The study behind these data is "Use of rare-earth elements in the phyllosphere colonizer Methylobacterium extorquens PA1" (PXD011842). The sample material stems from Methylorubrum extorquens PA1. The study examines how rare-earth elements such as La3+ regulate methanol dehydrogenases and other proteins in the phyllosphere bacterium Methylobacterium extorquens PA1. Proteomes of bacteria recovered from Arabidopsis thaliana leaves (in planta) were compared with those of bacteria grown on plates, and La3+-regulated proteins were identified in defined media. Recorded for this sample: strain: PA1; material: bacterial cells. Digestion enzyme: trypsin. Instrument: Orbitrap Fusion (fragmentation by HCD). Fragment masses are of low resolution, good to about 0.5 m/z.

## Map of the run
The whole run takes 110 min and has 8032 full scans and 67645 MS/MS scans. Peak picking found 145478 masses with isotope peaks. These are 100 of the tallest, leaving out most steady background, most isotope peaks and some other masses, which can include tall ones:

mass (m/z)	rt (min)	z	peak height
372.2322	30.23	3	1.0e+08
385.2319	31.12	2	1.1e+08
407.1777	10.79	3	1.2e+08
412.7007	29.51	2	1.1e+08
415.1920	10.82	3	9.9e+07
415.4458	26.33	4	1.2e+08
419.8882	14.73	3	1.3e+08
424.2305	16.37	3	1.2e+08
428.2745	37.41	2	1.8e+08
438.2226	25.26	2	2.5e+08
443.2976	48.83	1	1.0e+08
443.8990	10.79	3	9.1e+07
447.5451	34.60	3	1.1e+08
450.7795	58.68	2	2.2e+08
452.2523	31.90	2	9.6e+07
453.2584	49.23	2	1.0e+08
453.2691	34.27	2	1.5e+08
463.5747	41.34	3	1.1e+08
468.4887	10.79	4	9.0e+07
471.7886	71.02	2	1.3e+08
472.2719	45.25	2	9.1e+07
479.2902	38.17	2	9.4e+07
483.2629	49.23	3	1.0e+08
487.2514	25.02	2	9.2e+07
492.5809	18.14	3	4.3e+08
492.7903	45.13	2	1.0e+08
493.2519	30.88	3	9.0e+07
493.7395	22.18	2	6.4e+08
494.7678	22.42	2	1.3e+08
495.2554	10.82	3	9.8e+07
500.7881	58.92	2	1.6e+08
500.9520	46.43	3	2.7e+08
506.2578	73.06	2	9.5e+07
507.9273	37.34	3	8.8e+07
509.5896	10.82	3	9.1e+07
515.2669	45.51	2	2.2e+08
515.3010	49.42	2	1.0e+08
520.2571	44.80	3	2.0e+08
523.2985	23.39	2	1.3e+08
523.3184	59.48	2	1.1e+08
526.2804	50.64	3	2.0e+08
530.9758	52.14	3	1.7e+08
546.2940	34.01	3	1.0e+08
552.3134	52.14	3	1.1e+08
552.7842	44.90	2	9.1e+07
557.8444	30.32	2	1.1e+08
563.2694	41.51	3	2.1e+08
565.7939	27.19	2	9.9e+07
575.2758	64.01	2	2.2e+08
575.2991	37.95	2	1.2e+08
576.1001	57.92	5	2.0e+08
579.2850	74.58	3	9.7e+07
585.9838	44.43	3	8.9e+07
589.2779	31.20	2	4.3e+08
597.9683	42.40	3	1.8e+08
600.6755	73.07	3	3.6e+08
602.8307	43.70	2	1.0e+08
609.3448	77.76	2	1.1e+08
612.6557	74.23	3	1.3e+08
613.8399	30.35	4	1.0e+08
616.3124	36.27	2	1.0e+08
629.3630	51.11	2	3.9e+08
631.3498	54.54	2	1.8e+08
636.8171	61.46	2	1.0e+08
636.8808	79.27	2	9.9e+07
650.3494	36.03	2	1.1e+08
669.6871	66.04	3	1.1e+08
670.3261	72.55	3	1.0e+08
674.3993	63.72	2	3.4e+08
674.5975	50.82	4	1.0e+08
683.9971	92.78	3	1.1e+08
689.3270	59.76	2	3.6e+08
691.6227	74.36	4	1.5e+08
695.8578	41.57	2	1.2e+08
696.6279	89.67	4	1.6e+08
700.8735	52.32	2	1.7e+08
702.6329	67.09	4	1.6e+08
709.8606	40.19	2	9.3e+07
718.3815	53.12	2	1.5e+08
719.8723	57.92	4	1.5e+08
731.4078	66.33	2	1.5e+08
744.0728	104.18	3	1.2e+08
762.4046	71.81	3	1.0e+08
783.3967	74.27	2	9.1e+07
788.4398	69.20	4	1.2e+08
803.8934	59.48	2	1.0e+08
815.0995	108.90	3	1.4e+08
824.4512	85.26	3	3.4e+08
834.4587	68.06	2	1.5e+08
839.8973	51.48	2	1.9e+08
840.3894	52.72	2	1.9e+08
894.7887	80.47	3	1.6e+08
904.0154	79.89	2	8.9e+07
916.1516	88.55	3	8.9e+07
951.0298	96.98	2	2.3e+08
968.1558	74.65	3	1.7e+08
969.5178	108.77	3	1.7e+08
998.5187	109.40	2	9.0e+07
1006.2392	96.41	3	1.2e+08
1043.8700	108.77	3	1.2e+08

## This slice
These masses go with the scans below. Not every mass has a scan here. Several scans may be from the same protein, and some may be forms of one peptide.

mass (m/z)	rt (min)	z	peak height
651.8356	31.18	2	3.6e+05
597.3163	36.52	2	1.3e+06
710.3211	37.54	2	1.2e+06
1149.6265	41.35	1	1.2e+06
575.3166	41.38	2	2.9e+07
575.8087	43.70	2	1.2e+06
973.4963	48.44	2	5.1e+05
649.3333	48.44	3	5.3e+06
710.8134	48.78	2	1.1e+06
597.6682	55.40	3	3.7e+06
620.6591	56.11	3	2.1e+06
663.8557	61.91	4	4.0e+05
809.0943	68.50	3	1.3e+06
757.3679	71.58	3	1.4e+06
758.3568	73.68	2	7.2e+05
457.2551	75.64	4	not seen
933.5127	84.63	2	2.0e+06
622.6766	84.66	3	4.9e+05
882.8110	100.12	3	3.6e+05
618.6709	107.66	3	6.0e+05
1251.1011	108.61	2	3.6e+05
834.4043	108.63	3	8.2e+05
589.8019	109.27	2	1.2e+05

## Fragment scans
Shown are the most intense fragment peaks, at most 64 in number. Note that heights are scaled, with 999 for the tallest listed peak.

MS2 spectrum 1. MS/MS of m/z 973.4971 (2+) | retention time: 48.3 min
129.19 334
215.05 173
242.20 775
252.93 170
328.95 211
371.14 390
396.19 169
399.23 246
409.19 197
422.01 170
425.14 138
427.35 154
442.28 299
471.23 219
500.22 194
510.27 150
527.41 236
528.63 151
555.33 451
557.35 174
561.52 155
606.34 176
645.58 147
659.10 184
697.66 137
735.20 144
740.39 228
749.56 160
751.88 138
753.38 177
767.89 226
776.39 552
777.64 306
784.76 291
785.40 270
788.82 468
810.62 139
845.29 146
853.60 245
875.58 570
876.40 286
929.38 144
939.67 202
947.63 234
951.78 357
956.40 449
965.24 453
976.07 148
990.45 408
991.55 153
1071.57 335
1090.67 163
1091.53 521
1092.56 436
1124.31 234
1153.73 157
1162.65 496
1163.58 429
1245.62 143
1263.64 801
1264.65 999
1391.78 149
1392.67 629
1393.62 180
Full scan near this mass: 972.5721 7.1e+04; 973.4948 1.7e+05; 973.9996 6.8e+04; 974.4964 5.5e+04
Peak labels:
776.39 → y6
875.58 → y7
990.45 → y8
1091.53 → y9
1162.65 → y10
1263.64 → y11
1391.78 → y12
753.38 → y13++
788.82 → y14++
242.20 → b2
371.14 → b3
442.28 → b4
555.33 → b5
1071.57 → b10
1245.62 → y11-H2O
425.14 → b4-NH3
1153.73 → b11-NH3
527.41 → a5 or b10-H2O++
876.40 → y7 M+1
991.55 → y8 M+1
1092.56 → y9 M+1
1163.58 → y10 M+1
Ranked matches:
- IQEALKTATDVPLAC(cam)C(cam)R, 0.99
From: Methenyltetrahydrofolate cyclohydrolase (BK022_03810, A0A1S1P9A3, Methylorubrum extorquens)

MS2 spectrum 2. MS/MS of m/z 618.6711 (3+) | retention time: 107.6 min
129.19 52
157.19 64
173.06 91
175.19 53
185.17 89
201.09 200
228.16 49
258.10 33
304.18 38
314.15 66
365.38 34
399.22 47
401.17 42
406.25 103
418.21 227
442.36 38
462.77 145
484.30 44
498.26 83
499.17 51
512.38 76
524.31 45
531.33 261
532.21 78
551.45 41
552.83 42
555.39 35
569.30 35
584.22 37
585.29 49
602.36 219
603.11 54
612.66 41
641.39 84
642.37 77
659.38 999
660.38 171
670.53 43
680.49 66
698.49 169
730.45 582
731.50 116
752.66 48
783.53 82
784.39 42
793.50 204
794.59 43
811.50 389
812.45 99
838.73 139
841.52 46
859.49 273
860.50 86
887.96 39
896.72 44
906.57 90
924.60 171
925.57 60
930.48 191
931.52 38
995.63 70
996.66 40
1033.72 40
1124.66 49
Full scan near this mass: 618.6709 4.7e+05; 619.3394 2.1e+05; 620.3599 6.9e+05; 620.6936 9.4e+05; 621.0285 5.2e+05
Peak labels:
175.19 → y1
304.18 → y2
418.21 → y3
531.33 → y4
602.36 → y5
659.38 → y6
730.45 → y7
859.49 → y8
930.48 → y9
399.22 → b3
512.38 → b4
641.39 → b5
698.49 → b6
811.50 → b7
406.25 → b7++
924.60 → b8
462.77 → b8++
995.63 → b9
498.26 → b9++
1124.66 → b10
157.19 → y1-H2O
401.17 → y3-NH3
680.49 → b6-H2O
906.57 → b8-H2O
783.53 → a7
532.21 → y4 M+1
660.38 → y6 M+1
731.50 → y7 M+1
812.45 → b7 M+1
860.50 → y8 M+1
925.57 → b8 M+1
931.52 → y9 M+1
996.66 → b9 M+1
Ranked matches:
- (fo)-LKELEGLLAEAGALNER, 0.75
- other, 0.25
From: Methenyltetrahydrofolate cyclohydrolase (BK022_03810, A0A1S1P9A3, Methylorubrum extorquens), if the peptide is right

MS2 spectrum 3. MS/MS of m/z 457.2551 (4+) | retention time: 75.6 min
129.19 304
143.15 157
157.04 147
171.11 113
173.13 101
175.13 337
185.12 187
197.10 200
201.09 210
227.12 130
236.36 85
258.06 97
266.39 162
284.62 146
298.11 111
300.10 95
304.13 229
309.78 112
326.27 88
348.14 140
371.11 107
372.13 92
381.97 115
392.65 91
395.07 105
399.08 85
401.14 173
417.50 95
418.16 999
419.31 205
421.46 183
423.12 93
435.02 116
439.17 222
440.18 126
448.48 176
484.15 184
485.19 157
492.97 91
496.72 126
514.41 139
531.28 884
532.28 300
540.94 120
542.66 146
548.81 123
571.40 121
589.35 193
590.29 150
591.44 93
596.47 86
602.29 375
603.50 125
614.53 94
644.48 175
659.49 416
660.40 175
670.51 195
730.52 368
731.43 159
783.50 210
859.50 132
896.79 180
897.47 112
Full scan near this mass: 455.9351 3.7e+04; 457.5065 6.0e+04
Peak labels:
175.13 → y1
304.13 → y2
418.16 → y3
531.28 → y4
602.29 → y5
659.49 → y6
730.52 → y7
859.50 → y8
371.11 → b3
670.51 → b6
783.50 → b7
548.81 → b10++
401.14 → y3-NH3
484.15 → b4 or b9++
419.31 → y3 M+1
532.28 → y4 M+1
660.40 → y6 M+1
731.43 → y7 M+1
Ranked matches:
- LKELEGLLAEAGALNER, 0.99
From: Methenyltetrahydrofolate cyclohydrolase (BK022_03810, A0A1S1P9A3, Methylorubrum extorquens)

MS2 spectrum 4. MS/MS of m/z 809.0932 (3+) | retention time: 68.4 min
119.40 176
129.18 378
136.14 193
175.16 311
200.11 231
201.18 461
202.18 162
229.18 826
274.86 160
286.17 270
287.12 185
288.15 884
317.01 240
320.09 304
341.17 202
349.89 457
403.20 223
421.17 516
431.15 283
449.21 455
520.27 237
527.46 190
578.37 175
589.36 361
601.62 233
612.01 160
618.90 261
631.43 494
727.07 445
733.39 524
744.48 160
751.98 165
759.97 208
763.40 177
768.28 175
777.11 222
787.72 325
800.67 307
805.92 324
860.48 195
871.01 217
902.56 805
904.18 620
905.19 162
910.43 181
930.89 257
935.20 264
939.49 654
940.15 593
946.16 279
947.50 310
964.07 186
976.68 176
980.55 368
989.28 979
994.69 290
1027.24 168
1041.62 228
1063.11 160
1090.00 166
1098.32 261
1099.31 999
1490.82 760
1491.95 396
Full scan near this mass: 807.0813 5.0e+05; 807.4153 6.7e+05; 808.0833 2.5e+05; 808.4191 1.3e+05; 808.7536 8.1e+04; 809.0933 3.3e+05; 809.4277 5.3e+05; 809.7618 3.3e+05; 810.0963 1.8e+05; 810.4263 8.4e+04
Peak labels:
175.16 → y1
288.15 → y2
403.20 → y3
631.43 → y5
744.48 → y6
902.56 → y8
1490.82 → y13
860.48 → y15++
904.18 → y16++
939.49 → y17++
989.28 → y18++
1099.31 → y20++
733.39 → y20+++
229.18 → b2
286.17 → b3
449.21 → b4
274.86 → b5++
431.15 → b4-H2O
201.18 → a2
520.27 → a5
136.14 → Y immonium
1491.95 → y13 M+1
Ranked matches:
- VEGYVASTKPLSYQGTLIDDIR, 0.99
From: Aminopeptidase (TK0001_2231, A0A2N9ANG4, Methylorubrum extorquens)

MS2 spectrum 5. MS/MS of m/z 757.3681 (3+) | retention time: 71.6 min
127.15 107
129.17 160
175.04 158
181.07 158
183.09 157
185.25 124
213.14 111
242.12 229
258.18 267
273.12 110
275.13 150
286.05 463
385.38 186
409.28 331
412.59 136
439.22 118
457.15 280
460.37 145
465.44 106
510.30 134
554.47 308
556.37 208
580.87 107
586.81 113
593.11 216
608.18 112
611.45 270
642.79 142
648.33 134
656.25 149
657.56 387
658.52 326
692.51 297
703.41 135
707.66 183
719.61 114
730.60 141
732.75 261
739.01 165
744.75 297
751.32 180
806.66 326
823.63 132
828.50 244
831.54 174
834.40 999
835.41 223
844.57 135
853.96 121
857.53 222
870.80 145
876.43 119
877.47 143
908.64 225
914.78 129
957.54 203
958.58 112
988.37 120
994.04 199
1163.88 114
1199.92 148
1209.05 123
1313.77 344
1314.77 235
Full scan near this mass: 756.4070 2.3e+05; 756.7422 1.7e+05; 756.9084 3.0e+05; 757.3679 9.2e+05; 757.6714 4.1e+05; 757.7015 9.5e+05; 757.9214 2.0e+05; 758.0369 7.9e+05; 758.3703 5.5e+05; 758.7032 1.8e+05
Peak labels:
409.28 → y3
510.30 → y4
611.45 → y5
857.53 → y7
1313.77 → y11
657.56 → y11++
806.66 → y14++
286.05 → b3
385.38 → b4
844.57 → b8
957.54 → b9
642.79 → b12++
707.66 → b13++
258.18 → a3
958.58 → b9 M+1
1314.77 → y11 M+1
Ranked matches:
- N(deam)GIVC(cam)NANIPTEEVFTTPHR, 0.65
- other, 0.35
From: Aminopeptidase (TK0001_2231, A0A2N9ANG4, Methylorubrum extorquens), if the peptide is right

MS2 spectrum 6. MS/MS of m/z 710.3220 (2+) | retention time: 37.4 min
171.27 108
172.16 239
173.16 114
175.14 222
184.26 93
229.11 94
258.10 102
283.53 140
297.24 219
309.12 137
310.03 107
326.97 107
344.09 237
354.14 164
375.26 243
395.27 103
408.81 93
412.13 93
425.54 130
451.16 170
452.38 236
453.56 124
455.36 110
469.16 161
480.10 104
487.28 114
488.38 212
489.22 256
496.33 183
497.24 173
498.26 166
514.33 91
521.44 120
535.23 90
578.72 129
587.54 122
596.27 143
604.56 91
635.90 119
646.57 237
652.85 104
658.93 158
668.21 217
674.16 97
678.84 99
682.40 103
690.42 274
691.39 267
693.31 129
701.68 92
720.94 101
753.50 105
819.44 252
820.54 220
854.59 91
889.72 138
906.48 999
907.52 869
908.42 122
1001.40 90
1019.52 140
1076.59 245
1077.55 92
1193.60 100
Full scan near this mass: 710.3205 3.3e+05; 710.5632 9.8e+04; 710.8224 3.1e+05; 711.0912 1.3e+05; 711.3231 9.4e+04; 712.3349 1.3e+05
Peak labels:
175.14 → y1
375.26 → y3
488.38 → y4
690.42 → y6
819.44 → y7
906.48 → y8
1019.52 → y9
1076.59 → y10
172.16 → b2
229.11 → b3
344.09 → b4
514.33 → b6
496.33 → b6-H2O
1077.55 → y10 M+1
Ranked matches:
- NGGDGLSESDLAER, 0.99
From: Aminopeptidase (TK0001_2231, A0A2N9ANG4, Methylorubrum extorquens)

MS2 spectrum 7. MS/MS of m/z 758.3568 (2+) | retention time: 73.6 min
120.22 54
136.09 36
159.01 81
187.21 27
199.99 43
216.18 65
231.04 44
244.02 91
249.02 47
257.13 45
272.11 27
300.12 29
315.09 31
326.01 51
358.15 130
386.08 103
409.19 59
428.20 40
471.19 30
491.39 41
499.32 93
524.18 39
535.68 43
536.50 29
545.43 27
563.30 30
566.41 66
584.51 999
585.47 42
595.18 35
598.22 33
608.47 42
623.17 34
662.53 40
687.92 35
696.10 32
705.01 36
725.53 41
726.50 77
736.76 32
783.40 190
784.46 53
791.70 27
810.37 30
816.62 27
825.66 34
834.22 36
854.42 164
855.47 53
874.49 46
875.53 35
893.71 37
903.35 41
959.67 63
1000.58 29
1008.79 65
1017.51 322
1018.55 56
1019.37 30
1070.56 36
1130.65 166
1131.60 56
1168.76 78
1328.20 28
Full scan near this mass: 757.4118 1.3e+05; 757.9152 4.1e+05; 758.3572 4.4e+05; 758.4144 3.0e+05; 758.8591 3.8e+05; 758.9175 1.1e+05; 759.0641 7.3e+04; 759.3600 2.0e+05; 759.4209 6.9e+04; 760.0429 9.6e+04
Peak labels:
409.19 → y3
524.18 → y4
595.18 → y5
726.50 → y6
783.40 → y7
854.42 → y8
1017.51 → y9
1130.65 → y10
386.08 → b4
499.32 → b5
358.15 → a4
136.09 → Y immonium
159.01 → W immonium
784.46 → y7 M+1
855.47 → y8 M+1
1018.55 → y9 M+1
1131.60 → y10 M+1
Ranked matches:
- AAGWLYAGMADAYR, 0.99
From: Aminopeptidase (TK0001_2231, A0A2N9ANG4, Methylorubrum extorquens)

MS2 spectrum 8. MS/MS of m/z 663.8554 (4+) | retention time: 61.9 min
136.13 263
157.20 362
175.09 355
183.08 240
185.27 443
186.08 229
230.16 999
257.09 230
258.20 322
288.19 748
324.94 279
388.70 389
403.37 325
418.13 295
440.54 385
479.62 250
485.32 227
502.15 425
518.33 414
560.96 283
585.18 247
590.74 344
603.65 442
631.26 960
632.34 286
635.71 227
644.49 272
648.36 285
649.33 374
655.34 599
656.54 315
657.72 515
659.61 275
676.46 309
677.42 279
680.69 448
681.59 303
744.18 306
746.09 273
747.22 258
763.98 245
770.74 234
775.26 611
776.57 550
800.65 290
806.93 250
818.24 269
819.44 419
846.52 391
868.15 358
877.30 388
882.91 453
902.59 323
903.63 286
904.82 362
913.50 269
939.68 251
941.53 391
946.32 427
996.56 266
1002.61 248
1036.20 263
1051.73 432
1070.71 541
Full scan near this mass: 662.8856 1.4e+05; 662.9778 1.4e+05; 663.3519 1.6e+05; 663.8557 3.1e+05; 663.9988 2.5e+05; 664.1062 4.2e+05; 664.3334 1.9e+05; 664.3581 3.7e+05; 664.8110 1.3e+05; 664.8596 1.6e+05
Relative to scan 4, the neutral mass is about 227.13 Da heavier. The peaks in common include that scan's y1, y2, y3, y5, y6, y8 and y17++. Moved by the same mass: scan 4's b4 to 676.46 (b6 here).
Peak labels:
175.09 → y1
288.19 → y2
403.37 → y3
518.33 → y4
631.26 → y5
744.18 → y6
902.59 → y8
746.09 → y13++
939.68 → y17++
1070.71 → y19++
257.09 → b5++
676.46 → b6
775.26 → b7
846.52 → b8
904.82 → b17++
157.20 → y1-H2O
1002.61 → b19-H2O++
485.32 → a5
648.36 → a6
659.61 → prec-H2O++++
136.13 → Y immonium
632.34 → y5 M+1
Ranked matches:
- ARVEGYVASTKPLSYQGTLIDDIR, 0.99
From: Aminopeptidase (TK0001_2231, A0A2N9ANG4, Methylorubrum extorquens)

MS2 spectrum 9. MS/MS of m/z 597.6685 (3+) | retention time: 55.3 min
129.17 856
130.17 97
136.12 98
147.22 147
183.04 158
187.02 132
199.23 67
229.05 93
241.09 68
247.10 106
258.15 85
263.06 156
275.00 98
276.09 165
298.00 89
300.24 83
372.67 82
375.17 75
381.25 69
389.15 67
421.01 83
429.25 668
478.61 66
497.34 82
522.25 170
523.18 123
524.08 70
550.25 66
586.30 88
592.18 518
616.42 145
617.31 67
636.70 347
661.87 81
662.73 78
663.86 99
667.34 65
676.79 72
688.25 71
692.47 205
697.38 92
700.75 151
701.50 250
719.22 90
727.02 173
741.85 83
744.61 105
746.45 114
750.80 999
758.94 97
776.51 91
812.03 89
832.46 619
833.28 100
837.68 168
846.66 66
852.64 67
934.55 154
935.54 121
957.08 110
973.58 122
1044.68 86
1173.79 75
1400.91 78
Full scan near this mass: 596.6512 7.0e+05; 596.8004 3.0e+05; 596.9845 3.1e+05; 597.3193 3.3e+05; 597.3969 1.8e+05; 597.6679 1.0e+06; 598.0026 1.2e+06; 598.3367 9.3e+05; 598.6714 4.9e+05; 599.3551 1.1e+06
Peak labels:
147.22 → y1
276.09 → y2
389.15 → y3
616.42 → y5
744.61 → y6
429.25 → y7++
522.25 → y9++
636.70 → y11++
1400.91 → y12
700.75 → y12++
750.80 → y13++
934.55 → b8
129.17 → y1-H2O
258.15 → y2-H2O
136.12 → Y immonium
617.31 → y5 M+1
Ranked matches:
- KYVEVEADLKQVLEK, 0.99
From: Methenyltetrahydrofolate cyclohydrolase (BK022_03810, A0A1S1P9A3, Methylorubrum extorquens)

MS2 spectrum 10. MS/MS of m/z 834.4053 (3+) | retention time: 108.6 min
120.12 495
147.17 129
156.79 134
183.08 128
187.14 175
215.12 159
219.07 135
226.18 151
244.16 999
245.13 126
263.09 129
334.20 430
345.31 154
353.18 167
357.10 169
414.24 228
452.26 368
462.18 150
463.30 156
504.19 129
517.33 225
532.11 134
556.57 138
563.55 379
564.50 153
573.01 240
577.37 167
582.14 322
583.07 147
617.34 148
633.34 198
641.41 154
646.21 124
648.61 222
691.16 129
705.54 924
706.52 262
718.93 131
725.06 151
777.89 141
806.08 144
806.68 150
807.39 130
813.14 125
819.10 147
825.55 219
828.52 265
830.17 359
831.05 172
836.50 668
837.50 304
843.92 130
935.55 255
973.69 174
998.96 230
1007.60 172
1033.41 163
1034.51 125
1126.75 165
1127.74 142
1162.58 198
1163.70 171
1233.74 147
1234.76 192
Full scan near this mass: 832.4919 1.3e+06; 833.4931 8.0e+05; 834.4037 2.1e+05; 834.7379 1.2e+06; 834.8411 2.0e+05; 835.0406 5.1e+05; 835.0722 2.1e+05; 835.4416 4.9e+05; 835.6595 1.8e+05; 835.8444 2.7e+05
Peak labels:
147.17 → y1
244.16 → y2
414.24 → y4
577.37 → y5
705.54 → y7
836.50 → y8
935.55 → y9
215.12 → b2
633.34 → b6
1033.41 → b10
1162.58 → b11
1233.74 → b12
617.34 → b12++
691.16 → b13++
226.18 → y2-H2O
187.14 → a2
828.52 → prec-H2O+++
120.12 → F immonium
706.52 → y7 M+1
837.50 → y8 M+1
1034.51 → b10 M+1
1163.70 → b11 M+1
Ranked matches:
- TLTGM(ox)IADDVEAFDAVMGAYGLPK, 0.99
From: Methenyltetrahydrofolate cyclohydrolase (BK022_03810, A0A1S1P9A3, Methylorubrum extorquens)

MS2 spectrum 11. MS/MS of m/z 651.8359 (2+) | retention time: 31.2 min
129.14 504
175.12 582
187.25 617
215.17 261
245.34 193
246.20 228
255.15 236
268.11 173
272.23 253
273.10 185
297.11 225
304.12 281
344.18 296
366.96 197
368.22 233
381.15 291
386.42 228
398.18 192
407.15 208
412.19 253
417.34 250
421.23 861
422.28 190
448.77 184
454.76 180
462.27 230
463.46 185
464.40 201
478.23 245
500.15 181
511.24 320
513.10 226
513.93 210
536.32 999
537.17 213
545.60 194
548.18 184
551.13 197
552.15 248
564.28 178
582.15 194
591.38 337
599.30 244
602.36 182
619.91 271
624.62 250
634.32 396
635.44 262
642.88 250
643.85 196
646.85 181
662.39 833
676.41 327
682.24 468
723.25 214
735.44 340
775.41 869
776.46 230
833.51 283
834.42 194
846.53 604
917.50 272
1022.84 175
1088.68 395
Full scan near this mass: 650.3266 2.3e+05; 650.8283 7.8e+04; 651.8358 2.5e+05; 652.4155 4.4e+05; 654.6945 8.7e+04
Peak labels:
175.12 → y1
246.20 → y2
462.27 → y4
591.38 → y5
662.39 → y6
775.41 → y7
846.53 → y8
917.50 → y9
1088.68 → y11
215.17 → b2
272.23 → b3
386.42 → b4
368.22 → b4-H2O
187.25 → a2
642.88 → prec-H2O++
776.46 → y7 M+1
Ranked matches:
- ITGNAALAESEAR, 0.99
From: histidine kinase (TK0001_1180, A0A2N9AKK6, Methylorubrum extorquens)

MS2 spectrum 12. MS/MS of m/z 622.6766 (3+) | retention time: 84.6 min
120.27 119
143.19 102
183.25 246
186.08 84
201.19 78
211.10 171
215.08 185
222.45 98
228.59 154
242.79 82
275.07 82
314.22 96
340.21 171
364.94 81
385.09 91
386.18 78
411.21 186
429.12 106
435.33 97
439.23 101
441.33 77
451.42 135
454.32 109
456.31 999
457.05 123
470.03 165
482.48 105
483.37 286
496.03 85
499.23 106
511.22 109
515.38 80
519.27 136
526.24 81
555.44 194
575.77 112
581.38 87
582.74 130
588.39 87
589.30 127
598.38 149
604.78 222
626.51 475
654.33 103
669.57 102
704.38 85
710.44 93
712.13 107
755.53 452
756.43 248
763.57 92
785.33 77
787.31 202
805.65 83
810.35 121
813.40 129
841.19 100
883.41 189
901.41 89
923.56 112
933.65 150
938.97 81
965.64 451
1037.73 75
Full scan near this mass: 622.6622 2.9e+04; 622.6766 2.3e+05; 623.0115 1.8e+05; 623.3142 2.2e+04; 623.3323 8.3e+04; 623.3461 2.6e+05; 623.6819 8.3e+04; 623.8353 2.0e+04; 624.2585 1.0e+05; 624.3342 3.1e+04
Peak labels:
456.31 → y4
555.44 → y5
626.51 → y6
755.53 → y7
965.64 → y9
483.37 → y9++
805.65 → y15++
499.23 → b5
598.38 → b6
901.41 → b9
451.42 → b9++
581.38 → b6-NH3
813.40 → b8-NH3
756.43 → y7 M+1
Ranked matches:
- AGQELVMTAPLEAVPLAR, 0.99
From: Aminopeptidase (TK0001_2231, A0A2N9ANG4, Methylorubrum extorquens)

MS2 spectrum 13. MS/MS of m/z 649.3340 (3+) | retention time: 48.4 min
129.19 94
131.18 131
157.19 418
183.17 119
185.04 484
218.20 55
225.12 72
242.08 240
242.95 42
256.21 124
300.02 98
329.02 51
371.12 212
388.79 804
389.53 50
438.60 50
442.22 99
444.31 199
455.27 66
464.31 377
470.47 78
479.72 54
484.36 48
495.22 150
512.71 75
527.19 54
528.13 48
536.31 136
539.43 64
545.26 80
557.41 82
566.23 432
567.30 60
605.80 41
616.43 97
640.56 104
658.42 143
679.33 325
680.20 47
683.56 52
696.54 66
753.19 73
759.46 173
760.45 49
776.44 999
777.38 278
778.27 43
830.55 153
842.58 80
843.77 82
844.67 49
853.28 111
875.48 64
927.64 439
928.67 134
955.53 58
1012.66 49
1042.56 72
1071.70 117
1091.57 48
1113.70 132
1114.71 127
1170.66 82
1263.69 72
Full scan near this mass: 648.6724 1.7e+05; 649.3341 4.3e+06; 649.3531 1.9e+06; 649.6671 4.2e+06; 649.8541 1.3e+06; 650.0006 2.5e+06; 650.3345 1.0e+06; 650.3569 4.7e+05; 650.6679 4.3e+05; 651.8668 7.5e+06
Same neutral mass as scan 1, in a different charge state and at about the same time. The peaks in common include scan 1's b3, b4, b10, y6, y7, y9, y11 and y13++.
Peak labels:
495.22 → y3
566.23 → y4
679.33 → y5
776.44 → y6
388.79 → y6++
875.48 → y7
1091.57 → y9
1263.69 → y11
696.54 → y12++
753.19 → y13++
853.28 → y15++
242.08 → b2
371.12 → b3
442.22 → b4
683.56 → b6
1071.70 → b10
536.31 → b10++
1170.66 → b11
157.19 → y1-H2O
759.46 → y6-NH3
225.12 → b2-NH3
567.30 → y4 M+1
680.20 → y5 M+1
760.45 → y6-NH3 M+1
777.38 → y6 M+1
Ranked matches:
- IQEALKTATDVPLAC(cam)C(cam)R, 0.99
From: Methenyltetrahydrofolate cyclohydrolase (BK022_03810, A0A1S1P9A3, Methylorubrum extorquens)

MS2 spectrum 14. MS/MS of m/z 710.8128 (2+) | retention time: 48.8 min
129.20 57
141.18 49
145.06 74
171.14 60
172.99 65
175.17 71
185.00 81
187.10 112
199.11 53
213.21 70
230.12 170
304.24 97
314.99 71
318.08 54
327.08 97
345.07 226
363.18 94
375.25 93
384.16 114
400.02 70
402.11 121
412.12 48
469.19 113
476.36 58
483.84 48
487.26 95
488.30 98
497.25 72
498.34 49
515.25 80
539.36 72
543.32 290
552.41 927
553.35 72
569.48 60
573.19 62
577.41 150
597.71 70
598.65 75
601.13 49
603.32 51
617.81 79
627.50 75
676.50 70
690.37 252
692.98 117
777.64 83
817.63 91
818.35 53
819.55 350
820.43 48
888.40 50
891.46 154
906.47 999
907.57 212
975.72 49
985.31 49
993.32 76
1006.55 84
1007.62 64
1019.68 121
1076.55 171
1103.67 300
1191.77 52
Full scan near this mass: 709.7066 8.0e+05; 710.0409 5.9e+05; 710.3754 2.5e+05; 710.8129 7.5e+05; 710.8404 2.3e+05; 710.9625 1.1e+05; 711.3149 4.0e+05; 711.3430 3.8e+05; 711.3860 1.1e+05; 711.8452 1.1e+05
Relative to scan 6, the neutral mass is about 0.98 Da heavier. Shared peaks include that scan's y1, y3, y4, y6, y7, y8, y9 and y10.
Peak labels:
175.17 → y1
304.24 → y2
375.25 → y3
488.30 → y4
603.32 → y5
690.37 → y6
819.55 → y7
906.47 → y8
1019.68 → y9
1076.55 → y10
172.99 → b2
230.12 → b3
345.07 → b4
402.11 → b5
515.25 → b6
818.35 → b9
888.40 → y8-H2O
213.21 → b3-NH3
327.08 → b4-H2O
384.16 → b5-H2O
497.25 → b6-H2O
145.06 → a2
487.26 → a6
820.43 → y7 M+1
907.57 → y8 M+1
Ranked matches:
- N(deam)GGDGLSESDLAER, 0.98
From: Aminopeptidase (TK0001_2231, A0A2N9ANG4, Methylorubrum extorquens)

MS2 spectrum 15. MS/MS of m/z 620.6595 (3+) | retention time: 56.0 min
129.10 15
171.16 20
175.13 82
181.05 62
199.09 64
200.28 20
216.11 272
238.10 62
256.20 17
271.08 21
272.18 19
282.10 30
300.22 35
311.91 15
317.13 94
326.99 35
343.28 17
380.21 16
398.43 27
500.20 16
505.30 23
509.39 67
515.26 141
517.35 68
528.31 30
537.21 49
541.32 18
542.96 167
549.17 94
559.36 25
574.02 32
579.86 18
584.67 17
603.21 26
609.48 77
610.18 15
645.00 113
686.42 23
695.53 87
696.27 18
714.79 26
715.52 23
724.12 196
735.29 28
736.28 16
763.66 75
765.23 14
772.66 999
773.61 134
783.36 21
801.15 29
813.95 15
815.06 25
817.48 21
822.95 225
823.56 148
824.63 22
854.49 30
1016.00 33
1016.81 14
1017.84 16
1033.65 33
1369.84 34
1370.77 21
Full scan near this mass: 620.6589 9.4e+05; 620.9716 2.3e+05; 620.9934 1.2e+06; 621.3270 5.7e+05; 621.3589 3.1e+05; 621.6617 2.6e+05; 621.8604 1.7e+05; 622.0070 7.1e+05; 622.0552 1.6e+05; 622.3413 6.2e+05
Peak labels:
175.13 → y1
559.36 → y4
1033.65 → y8
517.35 → y8++
574.02 → y9++
609.48 → y10++
645.00 → y11++
695.53 → y12++
724.12 → y13++
772.66 → y14++
515.26 → y14+++
822.95 → y15++
549.17 → y15+++
216.11 → b2
317.13 → b3
199.09 → b2-NH3
300.22 → b3-NH3
Ranked matches:
- SQTPGTAALPFTERLDR, 0.99
From: Aminopeptidase (TK0001_2231, A0A2N9ANG4, Methylorubrum extorquens)

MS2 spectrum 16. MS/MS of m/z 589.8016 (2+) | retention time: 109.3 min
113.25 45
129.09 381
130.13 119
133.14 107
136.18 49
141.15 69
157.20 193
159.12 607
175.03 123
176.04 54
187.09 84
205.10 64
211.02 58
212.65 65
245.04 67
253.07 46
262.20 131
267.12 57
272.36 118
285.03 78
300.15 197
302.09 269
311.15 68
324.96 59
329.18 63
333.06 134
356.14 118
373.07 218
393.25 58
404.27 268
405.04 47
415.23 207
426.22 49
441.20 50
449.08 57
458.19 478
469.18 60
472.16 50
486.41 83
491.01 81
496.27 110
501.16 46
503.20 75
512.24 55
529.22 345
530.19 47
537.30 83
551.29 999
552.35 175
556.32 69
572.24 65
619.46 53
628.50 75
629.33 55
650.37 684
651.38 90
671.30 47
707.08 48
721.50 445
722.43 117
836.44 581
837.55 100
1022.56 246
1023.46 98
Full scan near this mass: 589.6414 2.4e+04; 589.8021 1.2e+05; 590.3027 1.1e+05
Peak labels:
175.03 → y1
262.20 → y2
333.06 → y3
404.27 → y4
551.29 → y5
650.37 → y6
721.50 → y7
836.44 → y8
1022.56 → y9
157.20 → b1
458.19 → b3
529.22 → b4
245.04 → y2-NH3
441.20 → b3-NH3
129.09 → a1
159.12 → W immonium
530.19 → b4 M+1
552.35 → y5 M+1
651.38 → y6 M+1
722.43 → y7 M+1
837.55 → y8 M+1
1023.46 → y9 M+1
Ranked matches:
- (carb)-LWDAVFAASR, 0.90
From: Aminopeptidase (TK0001_2231, A0A2N9ANG4, Methylorubrum extorquens)

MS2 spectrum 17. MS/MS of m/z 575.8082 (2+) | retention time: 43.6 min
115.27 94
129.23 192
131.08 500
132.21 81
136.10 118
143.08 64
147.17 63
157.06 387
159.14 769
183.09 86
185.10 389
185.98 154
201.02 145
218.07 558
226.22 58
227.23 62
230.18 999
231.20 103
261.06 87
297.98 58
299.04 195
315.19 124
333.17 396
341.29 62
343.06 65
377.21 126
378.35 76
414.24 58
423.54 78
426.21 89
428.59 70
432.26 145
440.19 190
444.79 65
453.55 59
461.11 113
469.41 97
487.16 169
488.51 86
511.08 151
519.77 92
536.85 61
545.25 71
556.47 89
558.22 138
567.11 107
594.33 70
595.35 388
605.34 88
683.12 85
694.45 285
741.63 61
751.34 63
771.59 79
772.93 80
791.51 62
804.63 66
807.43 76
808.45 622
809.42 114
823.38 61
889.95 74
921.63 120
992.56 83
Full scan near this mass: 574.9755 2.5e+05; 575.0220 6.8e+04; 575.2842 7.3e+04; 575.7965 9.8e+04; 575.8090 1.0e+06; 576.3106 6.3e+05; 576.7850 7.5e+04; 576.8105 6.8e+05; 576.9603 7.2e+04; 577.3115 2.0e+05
Peak labels:
147.17 → y1
218.07 → y2
333.17 → y3
432.26 → y4
595.35 → y5
694.45 → y6
808.45 → y7
921.63 → y8
992.56 → y9
159.14 → b2
230.18 → b3
556.47 → b6
129.23 → y1-H2O
414.24 → y4-H2O
791.51 → y7-NH3
440.19 → b5-NH3
131.08 → a2
315.19 → a4 or y3-H2O
567.11 → prec-H2O++
136.10 → Y immonium
809.42 → y7 M+1
Ranked matches:
- SAALNVYVN(deam)AK, 0.99
From: Methenyltetrahydrofolate cyclohydrolase (BK022_03810, A0A1S1P9A3, Methylorubrum extorquens)

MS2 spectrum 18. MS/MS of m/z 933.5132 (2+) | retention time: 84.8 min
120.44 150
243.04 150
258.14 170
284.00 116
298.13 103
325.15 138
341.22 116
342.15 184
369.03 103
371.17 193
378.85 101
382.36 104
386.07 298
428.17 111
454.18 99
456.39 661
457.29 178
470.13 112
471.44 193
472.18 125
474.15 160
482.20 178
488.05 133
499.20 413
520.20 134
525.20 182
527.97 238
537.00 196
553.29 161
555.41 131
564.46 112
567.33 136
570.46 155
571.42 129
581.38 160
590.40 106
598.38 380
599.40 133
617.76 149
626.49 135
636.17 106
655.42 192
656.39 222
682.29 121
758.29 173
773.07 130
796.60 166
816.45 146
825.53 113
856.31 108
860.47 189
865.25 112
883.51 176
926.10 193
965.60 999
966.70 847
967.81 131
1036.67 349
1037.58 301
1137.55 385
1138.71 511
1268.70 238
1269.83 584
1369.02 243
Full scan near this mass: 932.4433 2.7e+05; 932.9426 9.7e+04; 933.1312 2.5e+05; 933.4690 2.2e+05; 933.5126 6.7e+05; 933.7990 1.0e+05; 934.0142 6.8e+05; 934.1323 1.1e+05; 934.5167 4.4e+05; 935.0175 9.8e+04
The same neutral mass as scan 12, at another charge and at about the same time. The peaks in common include scan 12's b5, b6, y4, y5, y6 and y9.
Peak labels:
456.39 → y4
555.41 → y5
626.49 → y6
965.60 → y9
1036.67 → y10
1137.55 → y11
1268.70 → y12
386.07 → b4
499.20 → b5
598.38 → b6
341.22 → y3-H2O
342.15 → y3-NH3
369.03 → b4-NH3
482.20 → b5-NH3
581.38 → b6-NH3
883.51 → b9-H2O
570.46 → a6
457.29 → y4 M+1
599.40 → b6 M+1
Ranked matches:
- AGQELVMTAPLEAVPLAR, 0.98
From: Aminopeptidase (TK0001_2231, A0A2N9ANG4, Methylorubrum extorquens)

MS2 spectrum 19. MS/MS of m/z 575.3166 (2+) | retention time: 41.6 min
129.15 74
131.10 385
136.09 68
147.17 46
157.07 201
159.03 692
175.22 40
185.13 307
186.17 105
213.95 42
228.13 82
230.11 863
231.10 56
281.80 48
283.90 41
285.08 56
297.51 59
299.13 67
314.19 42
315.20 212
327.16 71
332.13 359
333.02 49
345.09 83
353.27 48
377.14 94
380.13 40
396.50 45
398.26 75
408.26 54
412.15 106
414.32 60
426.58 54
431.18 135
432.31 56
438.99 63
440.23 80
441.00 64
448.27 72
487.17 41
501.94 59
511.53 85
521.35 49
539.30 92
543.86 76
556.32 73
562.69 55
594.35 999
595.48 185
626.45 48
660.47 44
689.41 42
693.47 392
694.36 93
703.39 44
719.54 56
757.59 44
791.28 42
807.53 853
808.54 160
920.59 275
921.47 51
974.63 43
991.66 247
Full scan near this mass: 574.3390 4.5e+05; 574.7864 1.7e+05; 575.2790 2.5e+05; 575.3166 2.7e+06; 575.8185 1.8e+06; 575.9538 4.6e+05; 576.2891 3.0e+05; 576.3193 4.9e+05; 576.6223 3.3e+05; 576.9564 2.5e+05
Relative to scan 17, the neutral mass is about 0.98 Da lighter. Shared peaks include scan 17's b2, b3, b6 and y1.
Peak labels:
147.17 → y1
332.13 → y3
431.18 → y4
594.35 → y5
693.47 → y6
807.53 → y7
920.59 → y8
991.66 → y9
159.03 → b2
230.11 → b3
556.32 → b6
719.54 → b7
129.15 → y1-H2O
314.19 → y3-H2O
414.32 → y4-NH3
974.63 → y9-NH3
440.23 → b5-NH3
539.30 → b6-NH3
131.10 → a2
315.20 → a4 or y3-NH3
136.09 → Y immonium
595.48 → y5 M+1
694.36 → y6 M+1
808.54 → y7 M+1
921.47 → y8 M+1
Ranked matches:
- SAALNVYVNAK, 0.99
From: Methenyltetrahydrofolate cyclohydrolase (BK022_03810, A0A1S1P9A3, Methylorubrum extorquens)

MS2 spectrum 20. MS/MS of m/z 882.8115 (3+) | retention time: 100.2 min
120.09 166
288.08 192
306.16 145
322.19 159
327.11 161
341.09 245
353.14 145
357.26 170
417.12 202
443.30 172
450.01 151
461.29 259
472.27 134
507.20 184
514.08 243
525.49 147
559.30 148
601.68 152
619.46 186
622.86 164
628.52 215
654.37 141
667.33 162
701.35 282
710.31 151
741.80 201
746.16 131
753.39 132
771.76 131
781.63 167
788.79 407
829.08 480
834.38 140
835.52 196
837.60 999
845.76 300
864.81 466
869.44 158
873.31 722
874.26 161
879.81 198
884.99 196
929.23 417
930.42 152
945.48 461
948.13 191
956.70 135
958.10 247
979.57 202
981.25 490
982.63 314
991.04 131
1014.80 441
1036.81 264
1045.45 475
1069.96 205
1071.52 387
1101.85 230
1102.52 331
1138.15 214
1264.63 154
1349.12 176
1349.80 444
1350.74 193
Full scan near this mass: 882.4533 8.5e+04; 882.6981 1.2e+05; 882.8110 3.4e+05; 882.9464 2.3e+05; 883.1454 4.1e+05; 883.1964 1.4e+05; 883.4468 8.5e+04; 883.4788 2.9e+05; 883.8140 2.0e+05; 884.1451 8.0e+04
Peak labels: nothing assigned
Ranked matches: no reliable match

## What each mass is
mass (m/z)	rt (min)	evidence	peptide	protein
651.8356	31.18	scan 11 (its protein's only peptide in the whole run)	ITGNAALAESEAR	histidine kinase (A0A2N9AKK6) (rests on one peptide)
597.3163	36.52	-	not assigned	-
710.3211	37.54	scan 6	NGGDGLSESDLAER	Aminopeptidase (A0A2N9ANG4)
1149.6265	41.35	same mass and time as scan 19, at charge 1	SAALNVYVNAK	Methenyltetrahydrofolate cyclohydrolase (A0A1S1P9A3)
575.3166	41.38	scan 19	SAALNVYVNAK	Methenyltetrahydrofolate cyclohydrolase (A0A1S1P9A3)
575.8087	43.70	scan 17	SAALNVYVN(deam)AK	Methenyltetrahydrofolate cyclohydrolase (A0A1S1P9A3)
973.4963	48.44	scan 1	IQEALKTATDVPLAC(cam)C(cam)R	Methenyltetrahydrofolate cyclohydrolase (A0A1S1P9A3)
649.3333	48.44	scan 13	IQEALKTATDVPLAC(cam)C(cam)R	Methenyltetrahydrofolate cyclohydrolase (A0A1S1P9A3)
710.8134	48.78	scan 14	N(deam)GGDGLSESDLAER	Aminopeptidase (A0A2N9ANG4)
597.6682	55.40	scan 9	KYVEVEADLKQVLEK	Methenyltetrahydrofolate cyclohydrolase (A0A1S1P9A3)
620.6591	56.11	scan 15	SQTPGTAALPFTERLDR	Aminopeptidase (A0A2N9ANG4)
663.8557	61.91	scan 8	ARVEGYVASTKPLSYQGTLIDDIR	Aminopeptidase (A0A2N9ANG4)
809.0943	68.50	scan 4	VEGYVASTKPLSYQGTLIDDIR	Aminopeptidase (A0A2N9ANG4)
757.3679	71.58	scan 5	N(deam)GIVC(cam)NANIPTEEVFTTPHR (uncertain)	Aminopeptidase (A0A2N9ANG4), if the peptide is right
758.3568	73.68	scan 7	AAGWLYAGMADAYR	Aminopeptidase (A0A2N9ANG4)
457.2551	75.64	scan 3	LKELEGLLAEAGALNER	Methenyltetrahydrofolate cyclohydrolase (A0A1S1P9A3)
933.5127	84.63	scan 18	AGQELVMTAPLEAVPLAR	Aminopeptidase (A0A2N9ANG4)
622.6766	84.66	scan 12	AGQELVMTAPLEAVPLAR	Aminopeptidase (A0A2N9ANG4)
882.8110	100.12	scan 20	not assigned	-
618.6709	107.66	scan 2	(fo)-LKELEGLLAEAGALNER (uncertain)	Methenyltetrahydrofolate cyclohydrolase (A0A1S1P9A3), if the peptide is right
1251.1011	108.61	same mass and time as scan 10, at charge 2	TLTGM(ox)IADDVEAFDAVMGAYGLPK	Methenyltetrahydrofolate cyclohydrolase (A0A1S1P9A3)
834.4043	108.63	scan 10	TLTGM(ox)IADDVEAFDAVMGAYGLPK	Methenyltetrahydrofolate cyclohydrolase (A0A1S1P9A3)
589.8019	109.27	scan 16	(carb)-LWDAVFAASR	Aminopeptidase (A0A2N9ANG4)

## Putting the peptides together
- Scans 1, 3, 9, 10, 13, 17 and 19: 5 peptides of Methenyltetrahydrofolate cyclohydrolase (BK022_03810, A0A1S1P9A3, Methylorubrum extorquens). These scans cover residues 50-64, 71-94, 107-123, 160-170 and 182-198 of its 208 residues. Scan 2 may belong here too.
- Scans 4, 6, 7, 8, 12, 14, 15, 16 and 18: 7 peptides of Aminopeptidase (TK0001_2231, A0A2N9ANG4, Methylorubrum extorquens). These scans cover residues 2-18, 32-49, 88-101, 177-186, 266-289 and 366-379 of its 419 residues. Scan 5 may belong here too.